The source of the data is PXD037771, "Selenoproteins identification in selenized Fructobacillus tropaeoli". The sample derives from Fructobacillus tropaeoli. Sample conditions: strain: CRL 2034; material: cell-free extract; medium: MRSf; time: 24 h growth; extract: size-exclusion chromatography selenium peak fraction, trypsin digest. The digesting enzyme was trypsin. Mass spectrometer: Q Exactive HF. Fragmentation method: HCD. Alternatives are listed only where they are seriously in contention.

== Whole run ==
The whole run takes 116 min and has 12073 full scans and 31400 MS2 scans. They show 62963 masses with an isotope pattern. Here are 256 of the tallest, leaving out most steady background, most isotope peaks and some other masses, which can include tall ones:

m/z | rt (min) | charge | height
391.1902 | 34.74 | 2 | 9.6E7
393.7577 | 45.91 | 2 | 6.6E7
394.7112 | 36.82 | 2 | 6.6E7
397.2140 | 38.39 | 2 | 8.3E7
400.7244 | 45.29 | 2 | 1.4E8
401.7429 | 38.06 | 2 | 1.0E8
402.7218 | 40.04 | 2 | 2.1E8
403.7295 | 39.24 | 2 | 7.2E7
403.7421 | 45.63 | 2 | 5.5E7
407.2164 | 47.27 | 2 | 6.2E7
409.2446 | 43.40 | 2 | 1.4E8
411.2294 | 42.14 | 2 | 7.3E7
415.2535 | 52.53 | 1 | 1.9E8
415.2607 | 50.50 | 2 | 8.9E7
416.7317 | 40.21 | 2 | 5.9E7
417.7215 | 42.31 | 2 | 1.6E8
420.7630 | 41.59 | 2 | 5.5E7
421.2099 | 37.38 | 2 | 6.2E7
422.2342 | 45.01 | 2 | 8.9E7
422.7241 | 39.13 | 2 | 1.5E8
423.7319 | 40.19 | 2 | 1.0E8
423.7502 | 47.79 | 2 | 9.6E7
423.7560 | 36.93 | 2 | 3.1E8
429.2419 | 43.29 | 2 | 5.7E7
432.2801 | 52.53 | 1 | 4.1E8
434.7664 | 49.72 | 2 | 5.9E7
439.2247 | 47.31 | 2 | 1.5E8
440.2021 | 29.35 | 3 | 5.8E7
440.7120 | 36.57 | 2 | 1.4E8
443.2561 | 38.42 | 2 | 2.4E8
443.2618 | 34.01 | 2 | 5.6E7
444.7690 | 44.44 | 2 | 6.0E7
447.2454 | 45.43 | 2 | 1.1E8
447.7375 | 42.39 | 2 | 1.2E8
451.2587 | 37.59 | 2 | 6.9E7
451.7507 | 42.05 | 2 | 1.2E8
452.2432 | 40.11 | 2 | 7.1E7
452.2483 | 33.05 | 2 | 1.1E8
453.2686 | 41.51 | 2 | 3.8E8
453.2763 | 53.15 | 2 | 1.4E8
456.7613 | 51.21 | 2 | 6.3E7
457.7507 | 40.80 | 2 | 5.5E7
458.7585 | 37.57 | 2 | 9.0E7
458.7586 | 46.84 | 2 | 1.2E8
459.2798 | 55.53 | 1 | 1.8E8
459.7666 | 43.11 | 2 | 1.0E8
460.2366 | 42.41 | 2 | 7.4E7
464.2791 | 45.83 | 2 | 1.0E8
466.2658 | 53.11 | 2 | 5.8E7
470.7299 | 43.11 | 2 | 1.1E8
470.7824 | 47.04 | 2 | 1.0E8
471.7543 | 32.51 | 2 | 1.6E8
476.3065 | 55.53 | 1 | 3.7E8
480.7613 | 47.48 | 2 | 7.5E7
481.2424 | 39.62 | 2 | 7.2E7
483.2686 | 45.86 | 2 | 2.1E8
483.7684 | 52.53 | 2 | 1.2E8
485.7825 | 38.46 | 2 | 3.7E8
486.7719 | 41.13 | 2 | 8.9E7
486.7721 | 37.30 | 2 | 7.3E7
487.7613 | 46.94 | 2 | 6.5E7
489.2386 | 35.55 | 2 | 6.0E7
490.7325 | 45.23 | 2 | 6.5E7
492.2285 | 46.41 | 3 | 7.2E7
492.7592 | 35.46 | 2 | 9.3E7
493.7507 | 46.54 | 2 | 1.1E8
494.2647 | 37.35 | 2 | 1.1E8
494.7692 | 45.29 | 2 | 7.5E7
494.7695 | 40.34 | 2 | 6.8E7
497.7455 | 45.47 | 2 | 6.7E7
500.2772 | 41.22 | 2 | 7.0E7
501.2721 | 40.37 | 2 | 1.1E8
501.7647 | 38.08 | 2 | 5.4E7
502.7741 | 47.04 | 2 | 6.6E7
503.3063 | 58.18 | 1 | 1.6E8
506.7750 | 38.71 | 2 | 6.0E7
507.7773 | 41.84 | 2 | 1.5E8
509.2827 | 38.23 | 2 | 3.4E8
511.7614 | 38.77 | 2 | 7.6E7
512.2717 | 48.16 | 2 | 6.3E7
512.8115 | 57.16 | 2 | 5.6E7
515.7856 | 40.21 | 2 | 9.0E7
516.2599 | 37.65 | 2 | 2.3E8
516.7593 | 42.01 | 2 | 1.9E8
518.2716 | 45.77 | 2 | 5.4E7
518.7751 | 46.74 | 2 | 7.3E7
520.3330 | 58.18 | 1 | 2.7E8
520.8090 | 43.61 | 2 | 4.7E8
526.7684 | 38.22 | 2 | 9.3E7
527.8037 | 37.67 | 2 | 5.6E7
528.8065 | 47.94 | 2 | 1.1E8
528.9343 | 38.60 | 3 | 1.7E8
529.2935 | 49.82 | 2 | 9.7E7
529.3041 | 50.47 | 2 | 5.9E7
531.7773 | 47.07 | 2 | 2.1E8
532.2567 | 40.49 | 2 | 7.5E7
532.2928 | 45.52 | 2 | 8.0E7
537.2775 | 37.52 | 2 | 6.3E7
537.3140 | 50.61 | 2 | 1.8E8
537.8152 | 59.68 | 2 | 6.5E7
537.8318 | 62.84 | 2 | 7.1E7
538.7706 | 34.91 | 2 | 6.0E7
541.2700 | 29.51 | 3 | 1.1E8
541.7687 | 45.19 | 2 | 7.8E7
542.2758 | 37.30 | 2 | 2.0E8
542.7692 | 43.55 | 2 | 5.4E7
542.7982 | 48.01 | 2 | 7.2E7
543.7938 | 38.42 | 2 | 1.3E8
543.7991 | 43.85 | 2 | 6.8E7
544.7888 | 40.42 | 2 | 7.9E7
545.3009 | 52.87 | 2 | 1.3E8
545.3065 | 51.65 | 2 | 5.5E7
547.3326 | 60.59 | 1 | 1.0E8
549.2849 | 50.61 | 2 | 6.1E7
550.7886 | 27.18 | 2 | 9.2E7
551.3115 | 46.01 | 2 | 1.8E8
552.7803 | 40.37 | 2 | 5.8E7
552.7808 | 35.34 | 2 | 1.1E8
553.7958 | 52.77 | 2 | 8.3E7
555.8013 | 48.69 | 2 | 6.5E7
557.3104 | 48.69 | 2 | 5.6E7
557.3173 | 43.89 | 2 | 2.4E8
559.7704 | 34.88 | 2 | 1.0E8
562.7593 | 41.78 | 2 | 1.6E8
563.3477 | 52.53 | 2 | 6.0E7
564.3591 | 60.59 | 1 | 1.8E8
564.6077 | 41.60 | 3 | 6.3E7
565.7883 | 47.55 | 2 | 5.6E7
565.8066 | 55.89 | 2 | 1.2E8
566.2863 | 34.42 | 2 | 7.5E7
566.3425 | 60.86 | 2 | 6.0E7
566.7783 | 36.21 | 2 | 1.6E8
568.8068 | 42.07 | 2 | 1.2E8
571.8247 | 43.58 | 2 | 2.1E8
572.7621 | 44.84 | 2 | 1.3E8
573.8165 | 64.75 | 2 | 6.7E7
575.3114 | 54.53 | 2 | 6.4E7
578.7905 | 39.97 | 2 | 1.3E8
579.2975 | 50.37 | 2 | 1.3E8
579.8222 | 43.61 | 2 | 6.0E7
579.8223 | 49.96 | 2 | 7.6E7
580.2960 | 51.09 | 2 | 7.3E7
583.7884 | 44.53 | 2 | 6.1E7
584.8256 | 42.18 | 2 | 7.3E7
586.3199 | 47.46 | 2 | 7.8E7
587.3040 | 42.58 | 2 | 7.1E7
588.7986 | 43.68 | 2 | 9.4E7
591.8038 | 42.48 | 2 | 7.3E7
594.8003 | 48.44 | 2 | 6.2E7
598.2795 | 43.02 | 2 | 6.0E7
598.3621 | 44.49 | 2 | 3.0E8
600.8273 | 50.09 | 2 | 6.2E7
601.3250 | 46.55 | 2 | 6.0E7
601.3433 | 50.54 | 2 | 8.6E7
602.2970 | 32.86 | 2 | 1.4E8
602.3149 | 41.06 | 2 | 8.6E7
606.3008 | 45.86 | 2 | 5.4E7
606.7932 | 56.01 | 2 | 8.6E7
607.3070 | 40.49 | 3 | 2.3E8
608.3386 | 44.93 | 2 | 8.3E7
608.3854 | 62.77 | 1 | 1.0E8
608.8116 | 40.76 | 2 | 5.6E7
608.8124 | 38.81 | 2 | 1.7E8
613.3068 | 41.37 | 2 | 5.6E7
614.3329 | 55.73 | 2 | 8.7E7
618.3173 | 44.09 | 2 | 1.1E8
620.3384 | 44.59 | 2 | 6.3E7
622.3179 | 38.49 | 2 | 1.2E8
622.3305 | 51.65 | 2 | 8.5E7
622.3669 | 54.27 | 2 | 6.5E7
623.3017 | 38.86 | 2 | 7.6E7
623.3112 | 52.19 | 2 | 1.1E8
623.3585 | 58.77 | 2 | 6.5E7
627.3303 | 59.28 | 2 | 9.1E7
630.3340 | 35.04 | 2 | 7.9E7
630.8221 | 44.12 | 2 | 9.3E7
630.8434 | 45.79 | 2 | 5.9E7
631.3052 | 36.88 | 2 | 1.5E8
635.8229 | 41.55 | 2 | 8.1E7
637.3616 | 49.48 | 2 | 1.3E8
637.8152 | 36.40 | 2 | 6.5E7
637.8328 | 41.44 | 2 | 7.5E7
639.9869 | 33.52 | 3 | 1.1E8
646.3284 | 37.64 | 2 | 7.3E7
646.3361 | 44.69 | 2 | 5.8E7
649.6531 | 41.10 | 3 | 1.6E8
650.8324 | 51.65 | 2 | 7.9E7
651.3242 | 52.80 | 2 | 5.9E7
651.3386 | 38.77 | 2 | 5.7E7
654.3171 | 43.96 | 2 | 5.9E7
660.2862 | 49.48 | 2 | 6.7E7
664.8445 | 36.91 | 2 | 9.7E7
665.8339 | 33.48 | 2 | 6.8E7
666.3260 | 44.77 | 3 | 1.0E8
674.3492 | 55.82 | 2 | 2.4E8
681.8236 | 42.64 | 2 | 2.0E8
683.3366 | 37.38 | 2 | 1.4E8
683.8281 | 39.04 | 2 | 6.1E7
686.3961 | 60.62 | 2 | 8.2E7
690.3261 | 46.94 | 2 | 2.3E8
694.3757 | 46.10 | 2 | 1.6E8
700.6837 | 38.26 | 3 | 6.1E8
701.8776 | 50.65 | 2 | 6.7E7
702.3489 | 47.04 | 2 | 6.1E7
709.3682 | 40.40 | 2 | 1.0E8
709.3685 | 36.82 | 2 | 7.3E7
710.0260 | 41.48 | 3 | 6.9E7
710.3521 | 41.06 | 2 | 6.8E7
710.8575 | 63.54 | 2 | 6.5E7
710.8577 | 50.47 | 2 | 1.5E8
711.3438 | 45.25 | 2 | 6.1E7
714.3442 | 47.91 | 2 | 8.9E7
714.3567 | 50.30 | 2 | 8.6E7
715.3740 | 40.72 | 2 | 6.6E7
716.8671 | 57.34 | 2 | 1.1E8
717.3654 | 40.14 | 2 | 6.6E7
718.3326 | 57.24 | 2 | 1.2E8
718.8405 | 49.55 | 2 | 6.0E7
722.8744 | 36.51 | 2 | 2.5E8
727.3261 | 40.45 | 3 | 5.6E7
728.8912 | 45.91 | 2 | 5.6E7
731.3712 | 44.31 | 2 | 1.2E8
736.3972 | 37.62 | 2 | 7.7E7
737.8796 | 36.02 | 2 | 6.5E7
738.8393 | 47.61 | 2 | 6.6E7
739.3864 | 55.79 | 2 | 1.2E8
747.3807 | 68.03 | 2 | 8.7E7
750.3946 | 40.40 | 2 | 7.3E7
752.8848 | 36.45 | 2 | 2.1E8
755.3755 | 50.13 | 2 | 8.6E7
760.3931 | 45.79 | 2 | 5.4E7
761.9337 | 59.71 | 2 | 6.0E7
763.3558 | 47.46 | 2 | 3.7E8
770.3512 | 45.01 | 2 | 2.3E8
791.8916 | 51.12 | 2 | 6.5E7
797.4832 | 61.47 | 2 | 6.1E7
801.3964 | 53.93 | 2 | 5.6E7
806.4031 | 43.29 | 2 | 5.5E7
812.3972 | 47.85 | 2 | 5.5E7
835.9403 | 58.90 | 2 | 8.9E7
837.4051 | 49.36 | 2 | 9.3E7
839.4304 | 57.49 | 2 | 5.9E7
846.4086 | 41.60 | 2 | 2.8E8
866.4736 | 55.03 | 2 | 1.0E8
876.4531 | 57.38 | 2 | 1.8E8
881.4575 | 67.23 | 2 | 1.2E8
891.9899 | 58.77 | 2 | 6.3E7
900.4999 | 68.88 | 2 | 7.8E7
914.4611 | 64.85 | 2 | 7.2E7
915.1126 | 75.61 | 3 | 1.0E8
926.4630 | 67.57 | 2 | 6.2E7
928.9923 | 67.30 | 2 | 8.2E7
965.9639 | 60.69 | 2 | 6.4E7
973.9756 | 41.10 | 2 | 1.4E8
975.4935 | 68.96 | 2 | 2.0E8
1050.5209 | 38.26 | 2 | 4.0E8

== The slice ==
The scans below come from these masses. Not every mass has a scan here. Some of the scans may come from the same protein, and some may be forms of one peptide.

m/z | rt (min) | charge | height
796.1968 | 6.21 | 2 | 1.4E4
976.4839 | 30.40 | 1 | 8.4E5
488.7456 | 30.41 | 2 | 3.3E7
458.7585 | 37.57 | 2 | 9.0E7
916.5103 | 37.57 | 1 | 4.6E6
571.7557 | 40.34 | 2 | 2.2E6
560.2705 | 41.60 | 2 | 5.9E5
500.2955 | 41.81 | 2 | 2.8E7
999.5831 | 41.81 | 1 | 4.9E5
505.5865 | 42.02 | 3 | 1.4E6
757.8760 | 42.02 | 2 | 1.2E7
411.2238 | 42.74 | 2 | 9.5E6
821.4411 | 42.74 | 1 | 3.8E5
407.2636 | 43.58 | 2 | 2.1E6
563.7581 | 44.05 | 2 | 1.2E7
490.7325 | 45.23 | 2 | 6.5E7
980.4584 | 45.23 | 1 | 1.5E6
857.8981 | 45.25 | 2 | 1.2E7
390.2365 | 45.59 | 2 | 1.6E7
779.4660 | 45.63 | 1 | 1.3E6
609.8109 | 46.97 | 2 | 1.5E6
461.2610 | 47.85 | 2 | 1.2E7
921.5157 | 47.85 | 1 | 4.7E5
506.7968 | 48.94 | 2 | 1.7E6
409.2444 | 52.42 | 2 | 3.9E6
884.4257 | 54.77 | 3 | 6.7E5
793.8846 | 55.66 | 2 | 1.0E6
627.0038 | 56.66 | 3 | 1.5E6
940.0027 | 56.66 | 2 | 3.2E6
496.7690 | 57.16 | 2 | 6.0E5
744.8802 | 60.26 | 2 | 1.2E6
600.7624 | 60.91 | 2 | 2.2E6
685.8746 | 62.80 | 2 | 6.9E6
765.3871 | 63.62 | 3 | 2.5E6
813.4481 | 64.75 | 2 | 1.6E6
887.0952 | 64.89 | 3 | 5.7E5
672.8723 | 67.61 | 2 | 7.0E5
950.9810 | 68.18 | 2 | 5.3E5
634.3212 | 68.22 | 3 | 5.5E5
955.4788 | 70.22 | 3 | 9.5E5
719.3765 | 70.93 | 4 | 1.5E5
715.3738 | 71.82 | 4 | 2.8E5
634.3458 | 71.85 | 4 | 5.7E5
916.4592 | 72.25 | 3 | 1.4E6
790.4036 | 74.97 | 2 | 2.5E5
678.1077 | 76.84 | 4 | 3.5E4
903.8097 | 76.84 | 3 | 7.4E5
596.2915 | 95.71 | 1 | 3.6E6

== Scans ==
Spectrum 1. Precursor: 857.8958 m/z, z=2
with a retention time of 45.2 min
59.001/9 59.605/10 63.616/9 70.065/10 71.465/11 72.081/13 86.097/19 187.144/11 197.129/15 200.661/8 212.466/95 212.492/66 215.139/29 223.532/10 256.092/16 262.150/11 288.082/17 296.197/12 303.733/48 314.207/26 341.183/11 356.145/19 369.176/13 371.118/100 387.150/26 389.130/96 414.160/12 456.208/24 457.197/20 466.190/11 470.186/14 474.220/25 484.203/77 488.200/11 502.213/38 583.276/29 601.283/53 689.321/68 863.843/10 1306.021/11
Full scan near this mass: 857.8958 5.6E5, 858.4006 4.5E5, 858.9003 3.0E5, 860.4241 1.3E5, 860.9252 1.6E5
Annotated peaks: none made
Best candidate: not identified

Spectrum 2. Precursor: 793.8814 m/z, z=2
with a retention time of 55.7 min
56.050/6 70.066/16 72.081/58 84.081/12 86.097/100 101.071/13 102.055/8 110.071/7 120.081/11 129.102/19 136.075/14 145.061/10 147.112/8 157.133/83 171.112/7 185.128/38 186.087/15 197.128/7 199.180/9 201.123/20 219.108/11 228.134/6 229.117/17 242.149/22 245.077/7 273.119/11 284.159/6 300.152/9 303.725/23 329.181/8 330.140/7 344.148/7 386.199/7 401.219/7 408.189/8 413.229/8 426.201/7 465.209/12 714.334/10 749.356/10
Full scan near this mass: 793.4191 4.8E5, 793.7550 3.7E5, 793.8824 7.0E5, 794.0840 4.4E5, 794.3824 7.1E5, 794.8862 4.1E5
Annotated peaks: 147.11 [y1 +K], 408.19 [y3 +NM(+15.99)], 465.21 [y4 +G], 185.13 [b2 +AI], 242.15 [b3 +G], 329.18 [b4 +S], 386.20 [b5 +G], 129.10 [y1-H2O], 749.36 [y15-H2O++], 157.13 [a2], 145.06 [internal GS], 171.11 [internal IG], 186.09 [internal GQ], 273.12 [internal SGQ], 330.14 [internal GSGQ], 84.08 [K-NH3 immonium], 86.10 [L/I immonium], 101.07 [Q immonium], 120.08 [F immonium]
Best candidate: AIGSGQLFGSGFGNM(+15.99)K (highly likely)

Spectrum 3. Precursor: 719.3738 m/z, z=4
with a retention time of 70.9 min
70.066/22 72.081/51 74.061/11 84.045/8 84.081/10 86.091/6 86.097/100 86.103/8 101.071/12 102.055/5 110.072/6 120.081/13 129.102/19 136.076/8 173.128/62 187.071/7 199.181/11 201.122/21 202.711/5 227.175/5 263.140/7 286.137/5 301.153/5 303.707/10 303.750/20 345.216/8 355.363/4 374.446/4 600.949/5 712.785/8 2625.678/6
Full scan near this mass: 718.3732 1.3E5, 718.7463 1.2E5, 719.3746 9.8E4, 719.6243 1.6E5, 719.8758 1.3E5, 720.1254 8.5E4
Annotated peaks: 74.06 [y1++ +K], 345.22 [y3 +PT], 201.12 [b2 +TV], 129.10 [y1-H2O], 173.13 [a2], 187.07 [internal EG], 286.14 [internal VEG], 70.07 [P immonium], 72.08 [V immonium], 84.05 [E-H2O immonium], 84.08 [K-NH3 immonium], 86.10 [L/I immonium], 101.07 [Q immonium], 102.06 [E immonium], 110.07 [H immonium], 120.08 [F immonium], 136.08 [Y immonium]
Best candidate: TVEGVIEQYLATVKPM(+15.99)HNQFVEPTK (about even)

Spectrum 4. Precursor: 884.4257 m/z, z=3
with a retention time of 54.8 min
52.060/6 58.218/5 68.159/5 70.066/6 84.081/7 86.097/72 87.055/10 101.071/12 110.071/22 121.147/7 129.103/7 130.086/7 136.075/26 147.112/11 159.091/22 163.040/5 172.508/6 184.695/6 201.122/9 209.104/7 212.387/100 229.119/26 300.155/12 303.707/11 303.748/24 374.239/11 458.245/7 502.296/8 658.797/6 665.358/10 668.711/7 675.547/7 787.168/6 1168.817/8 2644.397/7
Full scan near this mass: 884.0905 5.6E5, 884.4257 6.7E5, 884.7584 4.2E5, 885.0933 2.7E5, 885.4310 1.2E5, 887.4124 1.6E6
Annotated peaks: 147.11 [y1 +K], 374.24 [y3 +NL], 502.30 [y4 +Q], 665.36 [y5 +Y], 229.12 [b2 +ID], 300.16 [b3 +A], 129.10 [y1-H2O], 130.09 [y1-NH3], 201.12 [a2], 70.07 [P immonium], 84.08 [K-NH3 immonium], 86.10 [L/I immonium], 87.06 [N immonium], 101.07 [Q immonium], 110.07 [H immonium], 136.08 [Y immonium], 159.09 [W immonium]
Best candidate: IDAWLHPGQDTSNTGYQTYQNLK with an M+1 precursor (highly likely)

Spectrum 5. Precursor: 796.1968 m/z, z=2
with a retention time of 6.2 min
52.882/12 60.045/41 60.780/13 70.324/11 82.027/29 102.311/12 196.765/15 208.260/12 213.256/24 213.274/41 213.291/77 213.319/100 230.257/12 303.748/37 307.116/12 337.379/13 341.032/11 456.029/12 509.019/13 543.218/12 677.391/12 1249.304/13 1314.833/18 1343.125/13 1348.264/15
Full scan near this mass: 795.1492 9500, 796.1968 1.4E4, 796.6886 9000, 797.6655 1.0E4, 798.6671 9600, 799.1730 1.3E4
Annotated peaks: none made
Best candidate: not identified

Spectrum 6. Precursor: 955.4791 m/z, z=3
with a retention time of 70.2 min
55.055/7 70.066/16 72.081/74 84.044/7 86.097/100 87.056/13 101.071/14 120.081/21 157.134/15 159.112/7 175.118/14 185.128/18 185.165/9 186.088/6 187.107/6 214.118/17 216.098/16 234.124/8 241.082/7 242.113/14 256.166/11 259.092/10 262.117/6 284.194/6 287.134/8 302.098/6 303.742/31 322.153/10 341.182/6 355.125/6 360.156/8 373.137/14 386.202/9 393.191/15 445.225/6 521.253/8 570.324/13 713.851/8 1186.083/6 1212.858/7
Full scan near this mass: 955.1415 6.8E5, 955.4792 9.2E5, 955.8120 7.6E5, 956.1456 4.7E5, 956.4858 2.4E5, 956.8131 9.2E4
Annotated peaks: 175.12 [y1 +R], 322.15 [y2 +M(+15.99)], 393.19 [y3 +A], 521.25 [y4 +Q], 185.13 [b2 +AI], 256.17 [b3 +A], 570.32 [b6 +SQV], 157.13 [a2], 214.12 [internal VN], 216.10 [internal SQ], 234.12 [internal NF-CO], 241.08 [internal EE-H2O], 259.09 [internal EE], 262.12 [internal NF], 284.19 [internal AVI], 287.13 [internal ASQ], 302.10 [internal EGD], 373.14 [internal EGDA], 386.20 [internal ASQV], 72.08 [V immonium], 84.04 [E-H2O immonium], 86.10 [L/I immonium], 87.06 [N immonium], 101.07 [Q immonium], 120.08 [F immonium]
Best candidate: AIASQVIEGDAVIVNFSQLEEEQAM(+15.99)R with an M+1 precursor (more likely than not)

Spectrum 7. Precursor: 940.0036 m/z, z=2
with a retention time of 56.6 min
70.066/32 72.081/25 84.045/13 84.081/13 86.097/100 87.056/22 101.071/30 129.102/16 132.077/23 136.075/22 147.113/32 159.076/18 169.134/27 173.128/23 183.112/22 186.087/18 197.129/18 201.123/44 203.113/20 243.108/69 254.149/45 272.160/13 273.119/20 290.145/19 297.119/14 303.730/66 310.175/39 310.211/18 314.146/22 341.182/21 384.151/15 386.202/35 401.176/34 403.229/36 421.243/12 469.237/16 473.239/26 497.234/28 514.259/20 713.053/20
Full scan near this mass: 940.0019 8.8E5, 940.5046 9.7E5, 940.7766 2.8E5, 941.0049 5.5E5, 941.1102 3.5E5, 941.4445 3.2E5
Annotated peaks: 147.11 [y1 +K], 310.18 [y2 +Y], 473.24 [y3 +Y], 201.12 [b2 +LS], 272.16 [b3 +A], 386.20 [b4 +N], 514.26 [b5 +Q], 129.10 [y1-H2O], 183.11 [b2-H2O], 254.15 [b3-H2O], 497.23 [b5-NH3], 173.13 [a2], 159.08 [internal SA], 169.13 [internal PV-CO], 186.09 [internal AN], 197.13 [internal PV], 243.11 [internal NQ], 273.12 [internal SAN], 310.21 [internal PVL], 314.15 [internal ANQ], 401.18 [internal SANQ], 70.07 [P immonium], 72.08 [V immonium], 84.05 [Q-NH3 immonium], 84.08 [K-NH3 immonium], 86.10 [L/I immonium], 87.06 [N immonium], 101.07 [Q immonium], 136.08 [Y immonium]
Best candidate: LSANQPVLLQQDVYYK (highly likely)

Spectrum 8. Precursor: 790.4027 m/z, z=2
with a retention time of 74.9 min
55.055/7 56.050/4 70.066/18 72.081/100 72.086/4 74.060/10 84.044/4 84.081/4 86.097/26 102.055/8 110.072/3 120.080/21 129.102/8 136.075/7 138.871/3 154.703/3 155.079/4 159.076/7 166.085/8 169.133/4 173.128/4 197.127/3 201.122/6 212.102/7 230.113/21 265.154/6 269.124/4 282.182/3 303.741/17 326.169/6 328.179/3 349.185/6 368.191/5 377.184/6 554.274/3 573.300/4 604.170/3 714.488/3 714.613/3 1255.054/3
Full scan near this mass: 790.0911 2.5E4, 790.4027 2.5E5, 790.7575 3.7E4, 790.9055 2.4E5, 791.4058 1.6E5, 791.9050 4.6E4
Annotated peaks: 166.09 [y1 +F], 265.15 [y2 +V], 159.08 [b2 +TG], 230.11 [b3 +A], 377.18 [b4 +F], 573.30 [b6 +PV], 212.10 [b3-H2O], 74.06 [a1], 349.19 [a4], 169.13 [internal PV-CO], 173.13 [internal TV-CO], 197.13 [internal PV], 201.12 [internal TV], 326.17 [internal PVE], 70.07 [P immonium], 72.08 [V immonium], 84.04 [E-H2O immonium], 102.06 [E immonium], 120.08 [F immonium]
Best candidate: TGAFPVEVEVGGATVF (more likely than not)

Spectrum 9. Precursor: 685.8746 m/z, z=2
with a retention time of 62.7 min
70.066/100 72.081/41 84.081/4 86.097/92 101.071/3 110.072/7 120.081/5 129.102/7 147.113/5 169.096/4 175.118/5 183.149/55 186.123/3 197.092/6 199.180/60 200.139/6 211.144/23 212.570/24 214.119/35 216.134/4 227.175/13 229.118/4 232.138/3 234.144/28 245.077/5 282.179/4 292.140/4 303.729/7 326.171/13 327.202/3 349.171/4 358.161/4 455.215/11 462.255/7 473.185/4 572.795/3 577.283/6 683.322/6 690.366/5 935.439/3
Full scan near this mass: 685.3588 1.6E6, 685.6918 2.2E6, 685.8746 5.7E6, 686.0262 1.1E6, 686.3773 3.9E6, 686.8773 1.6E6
Annotated peaks: 147.11 [y1 +K], 234.14 [y2 +S], 349.17 [y3 +D], 462.26 [y4 +L], 577.28 [y5 +D], 690.37 [y6 +I], 572.80 [y10++], 227.18 [b2 +LI], 129.10 [y1-H2O], 216.13 [y2-H2O], 199.18 [a2], 183.15 [internal IP-CO], 211.14 [internal IP], 229.12 [internal LD], 245.08 [internal DE], 326.17 [internal PLD], 358.16 [internal LDE], 455.22 [internal PLDE], 473.19 [internal DEID], 683.32 [internal PLDEID], 70.07 [P immonium], 84.08 [K-NH3 immonium], 86.10 [L/I immonium]
Best candidate: LIPLDEIDLDSK (almost certain)

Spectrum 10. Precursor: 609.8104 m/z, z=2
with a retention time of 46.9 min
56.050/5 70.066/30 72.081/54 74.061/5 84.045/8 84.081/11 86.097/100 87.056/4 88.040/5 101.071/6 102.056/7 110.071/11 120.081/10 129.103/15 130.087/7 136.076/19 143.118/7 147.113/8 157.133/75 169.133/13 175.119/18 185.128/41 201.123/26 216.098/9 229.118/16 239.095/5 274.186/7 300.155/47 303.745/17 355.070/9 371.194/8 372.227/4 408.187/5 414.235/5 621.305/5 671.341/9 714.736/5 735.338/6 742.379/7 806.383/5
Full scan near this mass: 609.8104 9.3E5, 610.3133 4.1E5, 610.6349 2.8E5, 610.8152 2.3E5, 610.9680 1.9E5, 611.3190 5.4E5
Annotated peaks: 175.12 [y1 +R], 274.19 [y2 +V], 621.31 [y5 +AM(+15.99)E], 735.34 [y6 +N], 806.38 [y7 +A], 185.13 [b2 +AL], 300.16 [b3 +D], 742.38 [y7-CH4SO], 157.13 [a2], 201.12 [internal LD-CO], 229.12 [internal LD], 72.08 [V immonium], 84.05 [E-H2O immonium], 86.10 [L/I immonium], 87.06 [N immonium], 88.04 [D immonium], 102.06 [E immonium]
Best candidate: ALDLANAM(+15.99)EVR (almost certain)

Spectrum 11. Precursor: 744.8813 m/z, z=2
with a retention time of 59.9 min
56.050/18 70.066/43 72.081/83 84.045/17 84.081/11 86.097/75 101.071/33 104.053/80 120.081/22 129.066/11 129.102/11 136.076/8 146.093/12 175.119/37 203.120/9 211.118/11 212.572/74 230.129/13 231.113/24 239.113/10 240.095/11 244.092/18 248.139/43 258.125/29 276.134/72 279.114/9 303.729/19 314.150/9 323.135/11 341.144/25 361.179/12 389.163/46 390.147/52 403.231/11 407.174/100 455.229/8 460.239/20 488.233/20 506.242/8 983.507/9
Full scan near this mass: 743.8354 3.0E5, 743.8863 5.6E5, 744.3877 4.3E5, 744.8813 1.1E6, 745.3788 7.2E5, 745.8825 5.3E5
Annotated peaks: 175.12 [y1 +R], 361.18 [y3 +GE], 983.51 [y9], 276.13 [b2 +QF], 407.17 [b3 +M], 506.24 [b4 +V], 258.13 [b2-H2O], 389.16 [b3-H2O], 390.15 [b3-NH3], 488.23 [b4-H2O], 101.07 [a1], 248.14 [a2], 279.11 [internal FM], 70.07 [P immonium], 72.08 [V immonium], 84.05 [E-H2O immonium], 86.10 [L/I immonium], 104.05 [M immonium], 120.08 [F immonium]
Best candidate: QFMVPPISVEGER (highly likely)

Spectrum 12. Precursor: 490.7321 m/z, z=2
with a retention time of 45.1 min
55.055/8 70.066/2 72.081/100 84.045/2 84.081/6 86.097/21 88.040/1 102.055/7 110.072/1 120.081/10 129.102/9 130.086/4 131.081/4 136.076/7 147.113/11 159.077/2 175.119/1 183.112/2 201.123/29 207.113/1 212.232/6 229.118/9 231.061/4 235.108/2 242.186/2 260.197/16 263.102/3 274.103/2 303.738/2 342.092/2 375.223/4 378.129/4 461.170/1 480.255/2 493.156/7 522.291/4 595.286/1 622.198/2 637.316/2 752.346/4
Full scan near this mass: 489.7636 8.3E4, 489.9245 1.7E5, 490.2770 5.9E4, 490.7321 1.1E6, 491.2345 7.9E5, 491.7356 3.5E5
Annotated peaks: 147.11 [y1 +K], 260.20 [y2 +I], 375.22 [y3 +D], 522.29 [y4 +F], 637.32 [y5 +D], 752.35 [y6 +D], 229.12 [b2 +VE], 129.10 [y1-H2O], 130.09 [y1-NH3], 242.19 [y2-H2O], 201.12 [a2], 231.06 [internal DD], 235.11 [internal DF-CO], 263.10 [internal DF], 378.13 [internal DDF], 493.16 [internal DDFD], 72.08 [V immonium], 84.05 [E-H2O immonium], 84.08 [K-NH3 immonium], 86.10 [L/I immonium], 88.04 [D immonium], 102.06 [E immonium], 120.08 [F immonium]
Best candidate: VEDDFDIK (almost certain)

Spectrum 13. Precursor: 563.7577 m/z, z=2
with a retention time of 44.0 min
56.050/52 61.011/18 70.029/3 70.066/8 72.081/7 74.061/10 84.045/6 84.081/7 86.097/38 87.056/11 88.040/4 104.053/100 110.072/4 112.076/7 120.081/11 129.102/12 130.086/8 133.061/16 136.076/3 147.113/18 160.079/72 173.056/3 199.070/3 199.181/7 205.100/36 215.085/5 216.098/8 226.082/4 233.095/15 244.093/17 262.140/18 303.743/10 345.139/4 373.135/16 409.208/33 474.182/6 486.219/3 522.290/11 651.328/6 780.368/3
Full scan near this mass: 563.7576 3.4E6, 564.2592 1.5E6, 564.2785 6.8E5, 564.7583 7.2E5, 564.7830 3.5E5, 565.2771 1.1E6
Annotated peaks: 147.11 [y1 +K], 262.14 [y2 +D], 409.21 [y3 +F], 522.29 [y4 +I], 651.33 [y5 +E], 780.37 [y6 +E], 233.10 [b2 +MT], 129.10 [y1-H2O], 130.09 [y1-NH3], 215.09 [b2-H2O], 205.10 [a2], 216.10 [internal TN], 226.08 [internal NE-H2O], 244.09 [internal NE], 345.14 [internal TNE], 373.14 [internal NEE], 474.18 [internal TNEE], 486.22 [internal NEEI], 74.06 [T immonium], 84.05 [E-H2O immonium], 84.08 [K-NH3 immonium], 86.10 [L/I immonium], 87.06 [N immonium], 88.04 [D immonium], 104.05 [M immonium], 120.08 [F immonium]
Best candidate: MTNEEIFDK (almost certain)

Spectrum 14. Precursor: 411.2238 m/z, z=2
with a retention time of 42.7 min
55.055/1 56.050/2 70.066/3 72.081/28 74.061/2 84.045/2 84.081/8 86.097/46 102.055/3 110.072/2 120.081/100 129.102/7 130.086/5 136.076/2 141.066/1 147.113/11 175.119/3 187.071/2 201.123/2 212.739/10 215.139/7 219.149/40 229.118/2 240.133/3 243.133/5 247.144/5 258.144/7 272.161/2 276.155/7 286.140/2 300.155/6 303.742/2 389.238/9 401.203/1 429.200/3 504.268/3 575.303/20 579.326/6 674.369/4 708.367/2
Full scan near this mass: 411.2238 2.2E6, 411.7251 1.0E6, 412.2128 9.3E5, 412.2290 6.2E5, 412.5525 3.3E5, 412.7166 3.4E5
Annotated peaks: 147.11 [y1 +K], 276.16 [y2 +E], 389.24 [y3 +L], 504.27 [y4 +D], 575.30 [y5 +A], 674.37 [y6 +V], 247.14 [b2 +FV], 129.10 [y1-H2O], 130.09 [y1-NH3], 258.14 [y2-H2O], 219.15 [a2], 187.07 [internal AD], 201.12 [internal DL-CO], 229.12 [internal DL], 286.14 [internal VAD], 429.20 [internal ADLE], 72.08 [V immonium], 84.05 [E-H2O immonium], 84.08 [K-NH3 immonium], 86.10 [L/I immonium], 102.06 [E immonium], 120.08 [F immonium]
Best candidate: FVADLEK (almost certain)
Probably co-isolated: LEGTFVR, charge 2, m/z 411.23; its peaks: 175.12 [y1], 243.13 [b2], 300.16 [b3], 401.20 [b4], 579.33 [y5], 708.37 [y6]

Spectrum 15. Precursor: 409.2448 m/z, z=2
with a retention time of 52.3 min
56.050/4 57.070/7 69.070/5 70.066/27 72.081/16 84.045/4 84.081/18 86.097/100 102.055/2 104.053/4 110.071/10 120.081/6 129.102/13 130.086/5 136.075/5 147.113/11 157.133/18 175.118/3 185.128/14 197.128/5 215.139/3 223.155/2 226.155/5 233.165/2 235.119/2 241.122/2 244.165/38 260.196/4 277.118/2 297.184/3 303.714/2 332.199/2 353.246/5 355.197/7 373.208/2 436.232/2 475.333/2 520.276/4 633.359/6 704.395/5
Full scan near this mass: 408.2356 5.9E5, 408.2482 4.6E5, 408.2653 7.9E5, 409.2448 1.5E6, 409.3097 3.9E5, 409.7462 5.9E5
Annotated peaks: 147.11 [y1 +K], 244.17 [y2 +P], 373.21 [y3 +E], 520.28 [y4 +F], 633.36 [y5 +L], 704.40 [y6 +A], 185.13 [b2 +IA], 129.10 [y1-H2O], 130.09 [y1-NH3], 226.16 [y2-H2O], 355.20 [y3-H2O], 157.13 [a2], 277.12 [internal FE], 332.20 [internal ALF], 70.07 [P immonium], 84.05 [E-H2O immonium], 84.08 [K-NH3 immonium], 86.10 [L/I immonium], 102.06 [E immonium], 120.08 [F immonium]
Best candidate: IALFEPK (almost certain)

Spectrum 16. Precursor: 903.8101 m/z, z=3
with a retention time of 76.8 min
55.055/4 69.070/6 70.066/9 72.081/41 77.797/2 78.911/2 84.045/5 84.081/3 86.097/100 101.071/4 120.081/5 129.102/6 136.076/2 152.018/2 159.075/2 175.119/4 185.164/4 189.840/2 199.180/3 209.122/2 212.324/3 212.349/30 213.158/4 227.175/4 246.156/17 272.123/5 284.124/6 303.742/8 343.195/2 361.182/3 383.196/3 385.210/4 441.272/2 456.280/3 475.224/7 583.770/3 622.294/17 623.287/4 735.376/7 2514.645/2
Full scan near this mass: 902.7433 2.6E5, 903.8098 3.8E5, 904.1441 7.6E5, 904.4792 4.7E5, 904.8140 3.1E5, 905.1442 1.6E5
Annotated peaks: 175.12 [y1 +R], 246.16 [y2 +A], 361.18 [y3 +D], 475.22 [y4 +N], 622.29 [y5 +F], 735.38 [y6 +L], 583.77 [b11++], 185.16 [internal VI-CO], 199.18 [internal II-CO], 213.16 [internal VI], 227.18 [internal II], 272.12 [internal VDG], 284.12 [internal PAD], 385.21 [internal IVDG], 441.27 [internal DVII], 70.07 [P immonium], 72.08 [V immonium], 84.05 [E-H2O immonium], 86.10 [L/I immonium], 120.08 [F immonium]
Best candidate: SSETVHIEPADVIIVDGVLLFNDAR (highly likely)

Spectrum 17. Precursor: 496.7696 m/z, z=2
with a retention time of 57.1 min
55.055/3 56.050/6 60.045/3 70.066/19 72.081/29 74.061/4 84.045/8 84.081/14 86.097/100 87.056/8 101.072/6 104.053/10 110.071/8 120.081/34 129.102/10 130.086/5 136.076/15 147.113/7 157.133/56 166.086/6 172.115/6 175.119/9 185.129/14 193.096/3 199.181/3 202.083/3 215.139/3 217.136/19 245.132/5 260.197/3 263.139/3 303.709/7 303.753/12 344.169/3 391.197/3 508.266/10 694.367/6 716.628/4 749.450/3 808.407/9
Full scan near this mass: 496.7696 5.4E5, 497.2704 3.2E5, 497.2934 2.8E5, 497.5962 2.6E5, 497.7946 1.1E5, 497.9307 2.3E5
Annotated peaks: 175.12 [y1 +R], 508.27 [y3 +FW], 694.37 [y5 +SV], 808.41 [y6 +N], 185.13 [b2 +AI], 344.17 [y2-NH3], 157.13 [a2], 202.08 [internal NS], 60.05 [S immonium], 72.08 [V immonium], 86.10 [L/I immonium], 87.06 [N immonium], 120.08 [F immonium]
Best candidate: AINSVFWR (almost certain)

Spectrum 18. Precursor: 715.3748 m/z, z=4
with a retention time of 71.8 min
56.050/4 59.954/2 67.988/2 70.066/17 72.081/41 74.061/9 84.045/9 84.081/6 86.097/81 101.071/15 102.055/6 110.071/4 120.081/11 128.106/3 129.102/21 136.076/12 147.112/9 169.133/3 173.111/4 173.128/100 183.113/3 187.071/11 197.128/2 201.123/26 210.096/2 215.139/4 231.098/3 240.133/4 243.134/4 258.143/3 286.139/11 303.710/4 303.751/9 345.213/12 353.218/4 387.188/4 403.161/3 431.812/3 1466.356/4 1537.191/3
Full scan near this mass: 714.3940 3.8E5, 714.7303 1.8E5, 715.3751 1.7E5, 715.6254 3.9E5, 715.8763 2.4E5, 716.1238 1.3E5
Annotated peaks: 147.11 [y1 +K], 74.06 [y1++], 345.21 [y3 +PT], 173.11 [y3++], 201.12 [b2 +TV], 387.19 [b4 +EG], 129.10 [y1-H2O], 183.11 [b2-H2O], 173.13 [a2], 187.07 [internal EG], 215.14 [internal IE-CO], 243.13 [internal IE], 286.14 [internal VEG], 70.07 [P immonium], 72.08 [V immonium], 84.05 [E-H2O immonium], 84.08 [K-NH3 immonium], 86.10 [L/I immonium], 101.07 [Q immonium], 102.06 [E immonium], 110.07 [H immonium], 120.08 [F immonium], 136.08 [Y immonium]
Best candidate: TVEGVIEQYLATVKPMHNQFVEPTK (about even)

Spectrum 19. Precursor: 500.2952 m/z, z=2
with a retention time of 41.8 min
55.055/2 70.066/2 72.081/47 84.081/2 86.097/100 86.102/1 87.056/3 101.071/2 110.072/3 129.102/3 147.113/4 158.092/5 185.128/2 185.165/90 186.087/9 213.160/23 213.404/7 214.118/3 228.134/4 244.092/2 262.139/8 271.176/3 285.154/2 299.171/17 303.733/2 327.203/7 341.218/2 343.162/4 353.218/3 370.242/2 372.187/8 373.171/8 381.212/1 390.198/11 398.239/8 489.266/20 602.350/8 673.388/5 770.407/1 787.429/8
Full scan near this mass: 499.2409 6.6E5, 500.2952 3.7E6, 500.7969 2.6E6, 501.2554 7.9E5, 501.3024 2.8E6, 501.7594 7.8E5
Annotated peaks: 147.11 [y1 +K], 262.14 [y2 +D], 390.20 [y3 +Q], 489.27 [y4 +V], 602.35 [y5 +I], 673.39 [y6 +A], 787.43 [y7 +N], 213.16 [b2 +LV], 327.20 [b3 +N], 398.24 [b4 +A], 129.10 [y1-H2O], 372.19 [y3-H2O], 373.17 [y3-NH3], 770.41 [y7-NH3], 381.21 [b4-NH3], 185.17 [a2], 370.24 [a4], 158.09 [internal NA-CO], 185.13 [internal AI], 186.09 [internal NA], 214.12 [internal VN], 228.13 [internal VQ], 244.09 [internal QD], 285.15 [internal VNA], 299.17 [internal NAI], 341.22 [internal IVQ], 343.16 [internal VQD], 72.08 [V immonium], 84.08 [K-NH3 immonium], 86.10 [L/I immonium], 87.06 [N immonium], 101.07 [Q immonium]
Best candidate: LVNAIVQDK (almost certain)

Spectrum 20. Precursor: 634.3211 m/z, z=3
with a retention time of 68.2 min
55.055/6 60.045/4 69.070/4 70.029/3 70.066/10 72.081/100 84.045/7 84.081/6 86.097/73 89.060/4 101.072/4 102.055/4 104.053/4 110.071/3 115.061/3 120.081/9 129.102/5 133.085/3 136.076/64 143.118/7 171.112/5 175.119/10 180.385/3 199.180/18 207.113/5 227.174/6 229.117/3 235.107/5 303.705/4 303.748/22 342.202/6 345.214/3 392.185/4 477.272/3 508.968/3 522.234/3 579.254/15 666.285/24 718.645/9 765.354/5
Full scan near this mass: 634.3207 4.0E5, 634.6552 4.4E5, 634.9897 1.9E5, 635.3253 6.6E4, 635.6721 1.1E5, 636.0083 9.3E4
Annotated peaks: 175.12 [y1 +R], 522.23 [y4 +SME], 579.25 [y5 +G], 666.29 [y6 +S], 765.35 [y7 +V], 227.17 [b2 +IL], 342.20 [b3 +D], 199.18 [a2], 143.12 [internal IG-CO], 171.11 [internal IG], 207.11 [internal YA-CO], 229.12 [internal LD], 235.11 [internal YA], 60.05 [S immonium], 72.08 [V immonium], 84.05 [E-H2O immonium], 86.10 [L/I immonium], 102.06 [E immonium], 104.05 [M immonium], 136.08 [Y immonium]
Best candidate: ILDYIGGAVYAVSGSMER (highly likely)

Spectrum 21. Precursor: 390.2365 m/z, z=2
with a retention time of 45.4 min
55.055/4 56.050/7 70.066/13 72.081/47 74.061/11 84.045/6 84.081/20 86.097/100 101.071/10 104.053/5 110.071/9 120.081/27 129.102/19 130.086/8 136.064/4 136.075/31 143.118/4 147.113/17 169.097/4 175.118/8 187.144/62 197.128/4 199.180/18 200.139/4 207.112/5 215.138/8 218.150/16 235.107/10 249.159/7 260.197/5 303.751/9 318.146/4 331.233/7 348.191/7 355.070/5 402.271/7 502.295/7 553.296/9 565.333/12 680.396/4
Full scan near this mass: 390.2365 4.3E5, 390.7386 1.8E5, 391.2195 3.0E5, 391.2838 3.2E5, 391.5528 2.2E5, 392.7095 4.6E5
Annotated peaks: 147.11 [y1 +K], 218.15 [y2 +A], 331.23 [y3 +L], 402.27 [y4 +A], 565.33 [y5 +Y], 215.14 [b2 +TL], 129.10 [y1-H2O], 130.09 [y1-NH3], 200.14 [y2-H2O], 197.13 [b2-H2O], 74.06 [a1], 187.14 [a2], 207.11 [internal YA-CO], 235.11 [internal YA], 348.19 [internal LYA], 84.08 [K-NH3 immonium], 86.10 [L/I immonium], 136.08 [Y immonium]
Best candidate: TLYALAK (almost certain)

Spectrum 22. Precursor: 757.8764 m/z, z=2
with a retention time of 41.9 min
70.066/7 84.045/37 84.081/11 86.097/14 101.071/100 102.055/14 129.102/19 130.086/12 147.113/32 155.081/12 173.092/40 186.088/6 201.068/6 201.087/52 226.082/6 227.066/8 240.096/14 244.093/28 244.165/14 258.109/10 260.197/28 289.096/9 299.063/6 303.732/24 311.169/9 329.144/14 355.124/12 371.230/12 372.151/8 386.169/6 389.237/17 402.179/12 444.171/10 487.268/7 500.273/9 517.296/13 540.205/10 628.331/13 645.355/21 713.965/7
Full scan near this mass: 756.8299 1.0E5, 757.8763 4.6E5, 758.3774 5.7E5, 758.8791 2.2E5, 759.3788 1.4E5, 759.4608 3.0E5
Annotated peaks: 147.11 [y1 +K], 260.20 [y2 +L], 389.24 [y3 +E], 517.30 [y4 +Q], 645.36 [y5 +Q], 201.09 [b2 +AE], 329.14 [b3 +Q], 444.17 [b4 +D], 129.10 [y1-H2O], 130.09 [y1-NH3], 371.23 [y3-H2O], 500.27 [y4-NH3], 628.33 [y5-NH3], 173.09 [a2], 186.09 [internal NA], 240.10 [internal EQ-H2O], 244.09 [internal QD], 258.11 [internal EQ], 372.15 [internal QDQ], 386.17 [internal QQE], 84.05 [E-H2O immonium], 84.08 [K-NH3 immonium], 86.10 [L/I immonium], 101.07 [Q immonium], 102.06 [E immonium]
Best candidate: AEQDQNAIQQELK (almost certain)

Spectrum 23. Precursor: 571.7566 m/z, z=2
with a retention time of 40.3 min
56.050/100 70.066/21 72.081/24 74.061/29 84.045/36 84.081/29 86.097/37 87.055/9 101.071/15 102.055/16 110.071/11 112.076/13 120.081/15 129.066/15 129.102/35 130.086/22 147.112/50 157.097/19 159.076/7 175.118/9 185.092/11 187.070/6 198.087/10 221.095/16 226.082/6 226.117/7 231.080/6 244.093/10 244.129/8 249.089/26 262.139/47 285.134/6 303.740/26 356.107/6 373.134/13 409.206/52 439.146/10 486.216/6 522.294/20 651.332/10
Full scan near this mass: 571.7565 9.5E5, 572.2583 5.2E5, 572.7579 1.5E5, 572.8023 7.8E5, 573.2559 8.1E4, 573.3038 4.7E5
Relative to scan 13, the neutral mass is about 16.00 Da heavier. The peaks in common include scan 13's y1, y2, y3, y4 and y5. Shifted by that mass: that scan's b2 to 249.09.
Annotated peaks: 147.11 [y1 +K], 262.14 [y2 +D], 409.21 [y3 +F], 522.29 [y4 +I], 651.33 [y5 +E], 249.09 [b2 +M(+15.99)T], 129.10 [y1-H2O], 130.09 [y1-NH3], 244.13 [y2-H2O], 185.09 [b2-CH4SO], 231.08 [b2-H2O], 221.10 [a2], 373.13 [internal NEE], 486.22 [internal NEEI], 74.06 [T immonium], 84.05 [E-H2O immonium], 84.08 [K-NH3 immonium], 86.10 [L/I immonium], 87.06 [N immonium], 102.06 [E immonium], 120.08 [F immonium]
Best candidate: M(+15.99)TNEEIFDK (almost certain)

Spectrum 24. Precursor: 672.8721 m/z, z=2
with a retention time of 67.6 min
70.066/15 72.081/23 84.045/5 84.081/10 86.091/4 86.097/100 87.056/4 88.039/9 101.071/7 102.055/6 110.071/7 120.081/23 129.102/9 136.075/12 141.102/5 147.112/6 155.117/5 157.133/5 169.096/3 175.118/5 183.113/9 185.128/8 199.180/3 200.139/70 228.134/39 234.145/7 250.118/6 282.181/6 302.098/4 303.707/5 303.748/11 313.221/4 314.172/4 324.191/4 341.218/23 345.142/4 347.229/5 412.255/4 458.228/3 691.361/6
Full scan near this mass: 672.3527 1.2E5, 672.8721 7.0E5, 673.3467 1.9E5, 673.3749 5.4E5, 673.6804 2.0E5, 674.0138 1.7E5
Annotated peaks: 147.11 [y1 +K], 234.15 [y2 +S], 347.23 [y3 +I], 691.36 [y6 +SEQ], 228.13 [b2 +NL], 341.22 [b3 +L], 412.26 [b4 +A], 129.10 [y1-H2O], 324.19 [b3-NH3], 87.06 [a1], 200.14 [a2], 313.22 [a3], 157.13 [internal LA-CO], 185.13 [internal LA], 314.17 [internal LAE], 345.14 [internal SEQ], 84.05 [E-H2O immonium], 84.08 [K-NH3 immonium], 86.10 [L/I immonium], 101.07 [Q immonium], 102.06 [E immonium]
Best candidate: NLLAELSEQISK (almost certain)

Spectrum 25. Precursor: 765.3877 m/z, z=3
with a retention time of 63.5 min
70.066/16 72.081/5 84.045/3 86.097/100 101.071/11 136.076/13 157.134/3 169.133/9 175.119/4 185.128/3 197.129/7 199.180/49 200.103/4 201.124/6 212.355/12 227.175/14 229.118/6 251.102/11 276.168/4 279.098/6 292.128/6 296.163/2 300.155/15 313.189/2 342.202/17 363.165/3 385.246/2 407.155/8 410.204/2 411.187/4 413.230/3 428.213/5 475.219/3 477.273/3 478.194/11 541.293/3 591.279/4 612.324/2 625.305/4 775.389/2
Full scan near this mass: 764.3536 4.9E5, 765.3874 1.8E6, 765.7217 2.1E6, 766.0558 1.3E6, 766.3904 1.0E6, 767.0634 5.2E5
Annotated peaks: 175.12 [y1 +R], 276.17 [y2 +T], 413.23 [y3 +H], 541.29 [y4 +Q], 612.32 [y5 +A], 775.39 [y6 +Y], 625.31 [y10++], 227.18 [b2 +LI], 342.20 [b3 +D], 199.18 [a2], 157.13 [internal AI-CO], 169.13 [internal PV-CO], 185.13 [internal AI], 197.13 [internal PV], 200.10 [internal QA], 201.12 [internal ID-CO], 229.12 [internal ID], 251.10 [internal DY-CO], 279.10 [internal DY], 292.13 [internal YQ], 300.16 [internal AID], 313.19 [internal QAI], 407.16 [internal DYQ], 428.21 [internal QAID], 475.22 [internal PVYD], 478.19 [internal DYQA], 70.07 [P immonium], 72.08 [V immonium], 84.05 [Q-NH3 immonium], 86.10 [L/I immonium], 101.07 [Q immonium], 136.08 [Y immonium]
Best candidate: LIDYQAIDIPVYDYAQHTR (almost certain)

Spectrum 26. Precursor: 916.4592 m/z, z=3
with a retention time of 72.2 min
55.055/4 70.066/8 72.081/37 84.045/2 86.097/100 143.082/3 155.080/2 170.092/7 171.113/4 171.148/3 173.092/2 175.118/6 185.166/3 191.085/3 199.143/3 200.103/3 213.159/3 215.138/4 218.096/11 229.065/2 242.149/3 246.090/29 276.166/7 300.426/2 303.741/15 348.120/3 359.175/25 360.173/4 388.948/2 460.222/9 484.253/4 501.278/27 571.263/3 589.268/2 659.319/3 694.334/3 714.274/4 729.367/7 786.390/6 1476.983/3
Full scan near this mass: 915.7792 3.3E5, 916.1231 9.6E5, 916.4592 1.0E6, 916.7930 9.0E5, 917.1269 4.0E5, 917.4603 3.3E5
Annotated peaks: none made
Best candidate: no peptide assigned

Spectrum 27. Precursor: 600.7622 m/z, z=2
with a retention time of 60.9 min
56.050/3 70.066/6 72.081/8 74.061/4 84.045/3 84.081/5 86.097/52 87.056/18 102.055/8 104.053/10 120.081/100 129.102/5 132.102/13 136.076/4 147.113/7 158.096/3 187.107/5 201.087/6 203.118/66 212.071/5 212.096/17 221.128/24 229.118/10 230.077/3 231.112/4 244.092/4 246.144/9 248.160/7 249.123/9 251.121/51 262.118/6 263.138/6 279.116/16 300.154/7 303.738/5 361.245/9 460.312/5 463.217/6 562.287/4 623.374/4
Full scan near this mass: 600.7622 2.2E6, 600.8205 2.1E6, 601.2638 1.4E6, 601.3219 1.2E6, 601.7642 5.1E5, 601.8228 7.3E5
Annotated peaks: 132.10 [y1 +L], 246.14 [y2 +N], 249.12 [b2 +TF], 229.12 [y2-NH3], 231.11 [b2-H2O], 74.06 [a1], 221.13 [a2], 230.08 [internal ND], 244.09 [internal NE], 262.12 [internal FN], 84.05 [E-H2O immonium], 86.10 [L/I immonium], 87.06 [N immonium], 102.06 [E immonium], 120.08 [F immonium]
Best candidate: TFNDSNEFNL (about even)

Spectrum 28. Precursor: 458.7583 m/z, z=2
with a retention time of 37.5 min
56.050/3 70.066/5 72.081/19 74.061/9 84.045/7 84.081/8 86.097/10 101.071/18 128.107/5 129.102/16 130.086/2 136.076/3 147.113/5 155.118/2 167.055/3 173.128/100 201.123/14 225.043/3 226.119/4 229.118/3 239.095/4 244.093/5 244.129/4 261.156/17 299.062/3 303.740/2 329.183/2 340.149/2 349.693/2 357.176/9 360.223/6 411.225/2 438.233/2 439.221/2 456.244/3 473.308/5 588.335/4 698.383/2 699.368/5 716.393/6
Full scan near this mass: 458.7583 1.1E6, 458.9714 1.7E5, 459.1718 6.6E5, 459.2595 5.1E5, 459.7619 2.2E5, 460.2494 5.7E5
Annotated peaks: 147.11 [y1 +K], 261.16 [y2 +N], 360.22 [y3 +V], 473.31 [y4 +L], 588.34 [y5 +D], 716.39 [y6 +Q], 201.12 [b2 +TV], 329.18 [b3 +Q], 129.10 [y1-H2O], 130.09 [y1-NH3], 244.13 [y2-NH3], 698.38 [y6-H2O], 699.37 [y6-NH3], 349.69 [y6-H2O++], 74.06 [a1], 173.13 [a2], 229.12 [internal DL], 244.09 [internal QD], 357.18 [internal QDL], 456.24 [internal VQDL], 72.08 [V immonium], 84.05 [Q-NH3 immonium], 84.08 [K-NH3 immonium], 86.10 [L/I immonium], 101.07 [Q immonium]
Best candidate: TVQDLVNK (almost certain)

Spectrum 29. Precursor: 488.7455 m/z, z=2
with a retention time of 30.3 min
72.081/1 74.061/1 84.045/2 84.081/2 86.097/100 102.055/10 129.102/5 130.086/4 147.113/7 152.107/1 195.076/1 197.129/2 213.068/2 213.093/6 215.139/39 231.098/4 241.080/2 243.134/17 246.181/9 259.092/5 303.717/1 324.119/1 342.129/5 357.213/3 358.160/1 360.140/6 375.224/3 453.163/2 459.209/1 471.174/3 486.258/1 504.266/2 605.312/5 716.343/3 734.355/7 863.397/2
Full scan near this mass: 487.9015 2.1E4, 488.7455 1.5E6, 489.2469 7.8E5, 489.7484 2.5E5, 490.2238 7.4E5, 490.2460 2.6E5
Annotated peaks: 147.11 [y1 +K], 246.18 [y2 +V], 375.22 [y3 +E], 504.27 [y4 +E], 605.31 [y5 +T], 734.36 [y6 +E], 863.40 [y7 +E], 243.13 [b2 +LE], 129.10 [y1-H2O], 130.09 [y1-NH3], 357.21 [y3-H2O], 486.26 [y4-H2O], 716.34 [y6-H2O], 215.14 [a2], 231.10 [internal ET], 241.08 [internal EE-H2O], 259.09 [internal EE], 342.13 [internal EET-H2O], 358.16 [internal EEV], 360.14 [internal EET], 459.21 [internal TEEV], 72.08 [V immonium], 74.06 [T immonium], 84.05 [E-H2O immonium], 84.08 [K-NH3 immonium], 86.10 [L/I immonium], 102.06 [E immonium]
Best candidate: LEETEEVK (almost certain)

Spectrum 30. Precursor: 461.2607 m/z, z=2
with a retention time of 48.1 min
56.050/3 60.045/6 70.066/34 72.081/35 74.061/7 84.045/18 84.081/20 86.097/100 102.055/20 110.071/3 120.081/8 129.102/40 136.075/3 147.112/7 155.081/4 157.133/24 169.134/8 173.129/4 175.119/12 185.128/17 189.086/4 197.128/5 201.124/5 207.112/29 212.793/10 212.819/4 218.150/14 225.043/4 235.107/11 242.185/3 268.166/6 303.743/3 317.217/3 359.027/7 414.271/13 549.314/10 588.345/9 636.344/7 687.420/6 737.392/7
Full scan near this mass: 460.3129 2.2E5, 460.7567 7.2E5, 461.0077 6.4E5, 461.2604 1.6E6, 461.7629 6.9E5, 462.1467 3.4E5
Annotated peaks: 175.12 [y1 +R], 549.31 [y5], 636.34 [y6 +S], 737.39 [y7 +T], 185.13 [b2 +LA], 268.17 [b3-H2O], 157.13 [a2], 60.05 [S immonium], 74.06 [T immonium], 86.10 [L/I immonium], 120.08 [F immonium]
Best candidate: LATSGGFLR (almost certain)

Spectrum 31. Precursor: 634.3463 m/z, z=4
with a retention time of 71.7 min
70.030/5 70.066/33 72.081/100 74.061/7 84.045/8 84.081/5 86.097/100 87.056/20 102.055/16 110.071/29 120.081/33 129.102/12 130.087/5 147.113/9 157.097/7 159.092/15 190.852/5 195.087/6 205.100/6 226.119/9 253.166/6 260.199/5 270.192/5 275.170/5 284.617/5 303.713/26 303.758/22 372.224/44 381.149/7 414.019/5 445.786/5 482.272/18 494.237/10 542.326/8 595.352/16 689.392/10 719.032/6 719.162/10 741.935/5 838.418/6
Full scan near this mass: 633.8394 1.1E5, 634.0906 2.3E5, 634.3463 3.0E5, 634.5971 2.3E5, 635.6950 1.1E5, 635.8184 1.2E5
Annotated peaks: none made
Best candidate: unidentified
Some peaks fit a peptide that may have been co-isolated: HGADIVTDSLVNHGVDLVFGIPGAK, charge 4, m/z 633.59; its peaks: 147.11 [y1], 195.09 [b2], 275.17 [y3], 372.22 [y4], 381.15 [b4], 494.24 [b5], 542.33 [y6]

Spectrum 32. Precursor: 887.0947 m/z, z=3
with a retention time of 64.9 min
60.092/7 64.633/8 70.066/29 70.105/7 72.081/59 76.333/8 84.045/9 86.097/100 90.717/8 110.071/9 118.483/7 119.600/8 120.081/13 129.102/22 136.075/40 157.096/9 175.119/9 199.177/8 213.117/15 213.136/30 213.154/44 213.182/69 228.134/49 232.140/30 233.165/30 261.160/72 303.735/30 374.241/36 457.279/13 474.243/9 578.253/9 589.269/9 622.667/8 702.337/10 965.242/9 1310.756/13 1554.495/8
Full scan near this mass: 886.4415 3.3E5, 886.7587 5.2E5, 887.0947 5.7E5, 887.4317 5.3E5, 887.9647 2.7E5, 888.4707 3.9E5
Annotated peaks: 175.12 [y1 +R], 232.14 [y2 +G], 474.24 [y4 +NQ], 589.27 [y5 +D], 261.16 [b2 +IF], 374.24 [b3 +L], 233.17 [a2], 228.13 [internal NL], 70.07 [P immonium], 72.08 [V immonium], 84.05 [E-H2O immonium], 86.10 [L/I immonium], 120.08 [F immonium], 136.08 [Y immonium]
Best candidate: IFLLTPSTYEVAGSM(+15.99)SENLDNQGR with an M+1 precursor (more likely than not)

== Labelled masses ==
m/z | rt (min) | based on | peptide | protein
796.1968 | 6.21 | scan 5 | unassigned | -
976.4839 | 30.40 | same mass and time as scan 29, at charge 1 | LEETEEVK | acpP
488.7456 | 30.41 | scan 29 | LEETEEVK | acpP
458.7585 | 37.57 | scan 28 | TVQDLVNK | acpP
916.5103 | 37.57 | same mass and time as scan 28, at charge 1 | TVQDLVNK | acpP
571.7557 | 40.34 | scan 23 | M(+15.99)TNEEIFDK | acpP
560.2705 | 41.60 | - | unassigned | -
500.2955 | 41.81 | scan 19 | LVNAIVQDK | Cyclic di-AMP receptor DarA/PstA (DarA) (A0A3F3H0U8)
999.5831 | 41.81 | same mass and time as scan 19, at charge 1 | LVNAIVQDK | Cyclic di-AMP receptor DarA/PstA (DarA) (A0A3F3H0U8)
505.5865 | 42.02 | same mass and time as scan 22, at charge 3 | AEQDQNAIQQELK | Amino acid transporter (A0A3F3HAR8)
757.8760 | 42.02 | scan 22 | AEQDQNAIQQELK | Amino acid transporter (A0A3F3HAR8)
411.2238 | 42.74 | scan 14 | FVADLEK | udk
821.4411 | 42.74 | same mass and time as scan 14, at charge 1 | FVADLEK | udk
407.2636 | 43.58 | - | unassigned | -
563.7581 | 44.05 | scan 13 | MTNEEIFDK | acpP
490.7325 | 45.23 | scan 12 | VEDDFDIK | acpP
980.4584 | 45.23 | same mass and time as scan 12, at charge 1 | VEDDFDIK | acpP
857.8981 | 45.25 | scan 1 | unassigned | -
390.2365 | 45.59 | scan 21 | TLYALAK | Amino acid transporter (A0A3F3HAR8)
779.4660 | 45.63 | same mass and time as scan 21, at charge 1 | TLYALAK | Amino acid transporter (A0A3F3HAR8)
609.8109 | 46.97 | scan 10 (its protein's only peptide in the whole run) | ALDLANAM(+15.99)EVR | Cobalt ABC transporter permease CbiQ (A0A3F3H9U4) (rests on one peptide)
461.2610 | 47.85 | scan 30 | LATSGGFLR | Cyclic di-AMP receptor DarA/PstA (DarA) (A0A3F3H0U8)
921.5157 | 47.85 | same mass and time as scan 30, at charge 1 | LATSGGFLR | Cyclic di-AMP receptor DarA/PstA (DarA) (A0A3F3H0U8)
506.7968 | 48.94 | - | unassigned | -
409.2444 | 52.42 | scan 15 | IALFEPK | sepF
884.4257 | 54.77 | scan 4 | IDAWLHPGQDTSNTGYQTYQNLK with an M+1 precursor | Peptodoglycan polymerase FtsW/RodA/SpoVE (FtsW) (A0A3F3H313)
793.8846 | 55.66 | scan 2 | AIGSGQLFGSGFGNM(+15.99)K | Peptodoglycan polymerase FtsW/RodA/SpoVE (FtsW) (A0A3F3H313)
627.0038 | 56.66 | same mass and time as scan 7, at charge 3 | LSANQPVLLQQDVYYK | udk
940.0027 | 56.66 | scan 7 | LSANQPVLLQQDVYYK | udk
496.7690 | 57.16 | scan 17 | AINSVFWR | Amino acid transporter (A0A3F3HAR8)
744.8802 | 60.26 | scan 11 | QFMVPPISVEGER | Cyclic di-AMP receptor DarA/PstA (DarA) (A0A3F3H0U8)
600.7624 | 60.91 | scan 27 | TFNDSNEFNL (uncertain) | Peptodoglycan polymerase FtsW/RodA/SpoVE (FtsW) (A0A3F3H313), if the peptide is right
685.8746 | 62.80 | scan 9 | LIPLDEIDLDSK | Amino acid transporter (A0A3F3HAR8)
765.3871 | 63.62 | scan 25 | LIDYQAIDIPVYDYAQHTR | udk
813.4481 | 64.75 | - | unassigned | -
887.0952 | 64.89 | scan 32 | IFLLTPSTYEVAGSM(+15.99)SENLDNQGR with an M+1 precursor (uncertain) | sepF, if the peptide is right
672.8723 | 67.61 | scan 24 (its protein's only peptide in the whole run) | NLLAELSEQISK | Predicted PurR-regulated permease PerM (PerM) (A0ABM9MRS0) (rests on one peptide)
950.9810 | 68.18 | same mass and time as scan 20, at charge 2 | ILDYIGGAVYAVSGSMER | sepF
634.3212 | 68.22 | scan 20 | ILDYIGGAVYAVSGSMER | sepF
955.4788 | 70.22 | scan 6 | AIASQVIEGDAVIVNFSQLEEEQAM(+15.99)R with an M+1 precursor (uncertain) | sepF, if the peptide is right
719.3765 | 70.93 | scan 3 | TVEGVIEQYLATVKPM(+15.99)HNQFVEPTK (uncertain) | udk, if the peptide is right
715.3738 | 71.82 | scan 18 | TVEGVIEQYLATVKPMHNQFVEPTK (uncertain) | udk, if the peptide is right
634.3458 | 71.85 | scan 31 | unassigned | -
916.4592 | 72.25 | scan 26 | unassigned | -
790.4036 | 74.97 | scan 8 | TGAFPVEVEVGGATVF (uncertain) | Cyclic di-AMP receptor DarA/PstA (DarA) (A0A3F3H0U8), if the peptide is right
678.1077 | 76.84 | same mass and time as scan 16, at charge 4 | SSETVHIEPADVIIVDGVLLFNDAR | udk
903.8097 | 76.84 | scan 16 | SSETVHIEPADVIIVDGVLLFNDAR | udk
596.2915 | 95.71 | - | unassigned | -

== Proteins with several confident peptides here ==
- Scans 2 and 4: 2 peptides of Peptodoglycan polymerase FtsW/RodA/SpoVE (FtsW) (FTRO_0040170, A0A3F3H313). These scans cover residues 242-280 of its 403 residues. Scan 27 may belong here too.
- Scans 7, 14, 16 and 25: 4 peptides of Uridine kinase (udk, A0ABM9MZ21). These scans cover residues 29-44 and 70-120 of its 211 residues. Scans 3 and 18 may belong here too.
- Scans 9, 17, 21 and 22: 4 peptides of Amino acid transporter (FTRO_0070620, A0A3F3HAR8). These scans cover residues 4-16, 238-245, 320-326 and 471-482 of its 485 residues.
- Scans 11, 19 and 30: 3 peptides of Cyclic di-AMP receptor DarA/PstA (DarA) (FTRO_0070850, A0A3F3H0U8). These scans cover residues 3-11, 30-38 and 69-81 of its 107 residues. Scan 8 may belong here too.
- Scans 12, 13, 23, 28 and 29: 4 peptides of Acyl carrier protein (acpP, A0A3F3GZH4). These scans cover residues 3-11 and 51-74 of its 82 residues.
- Scans 15 and 20: 2 peptides of Cell division protein SepF (sepF, A0A3F3GYP4). These scans cover residues 61-67 and 100-117 of its 146 residues. Scans 6 and 32 may belong here too.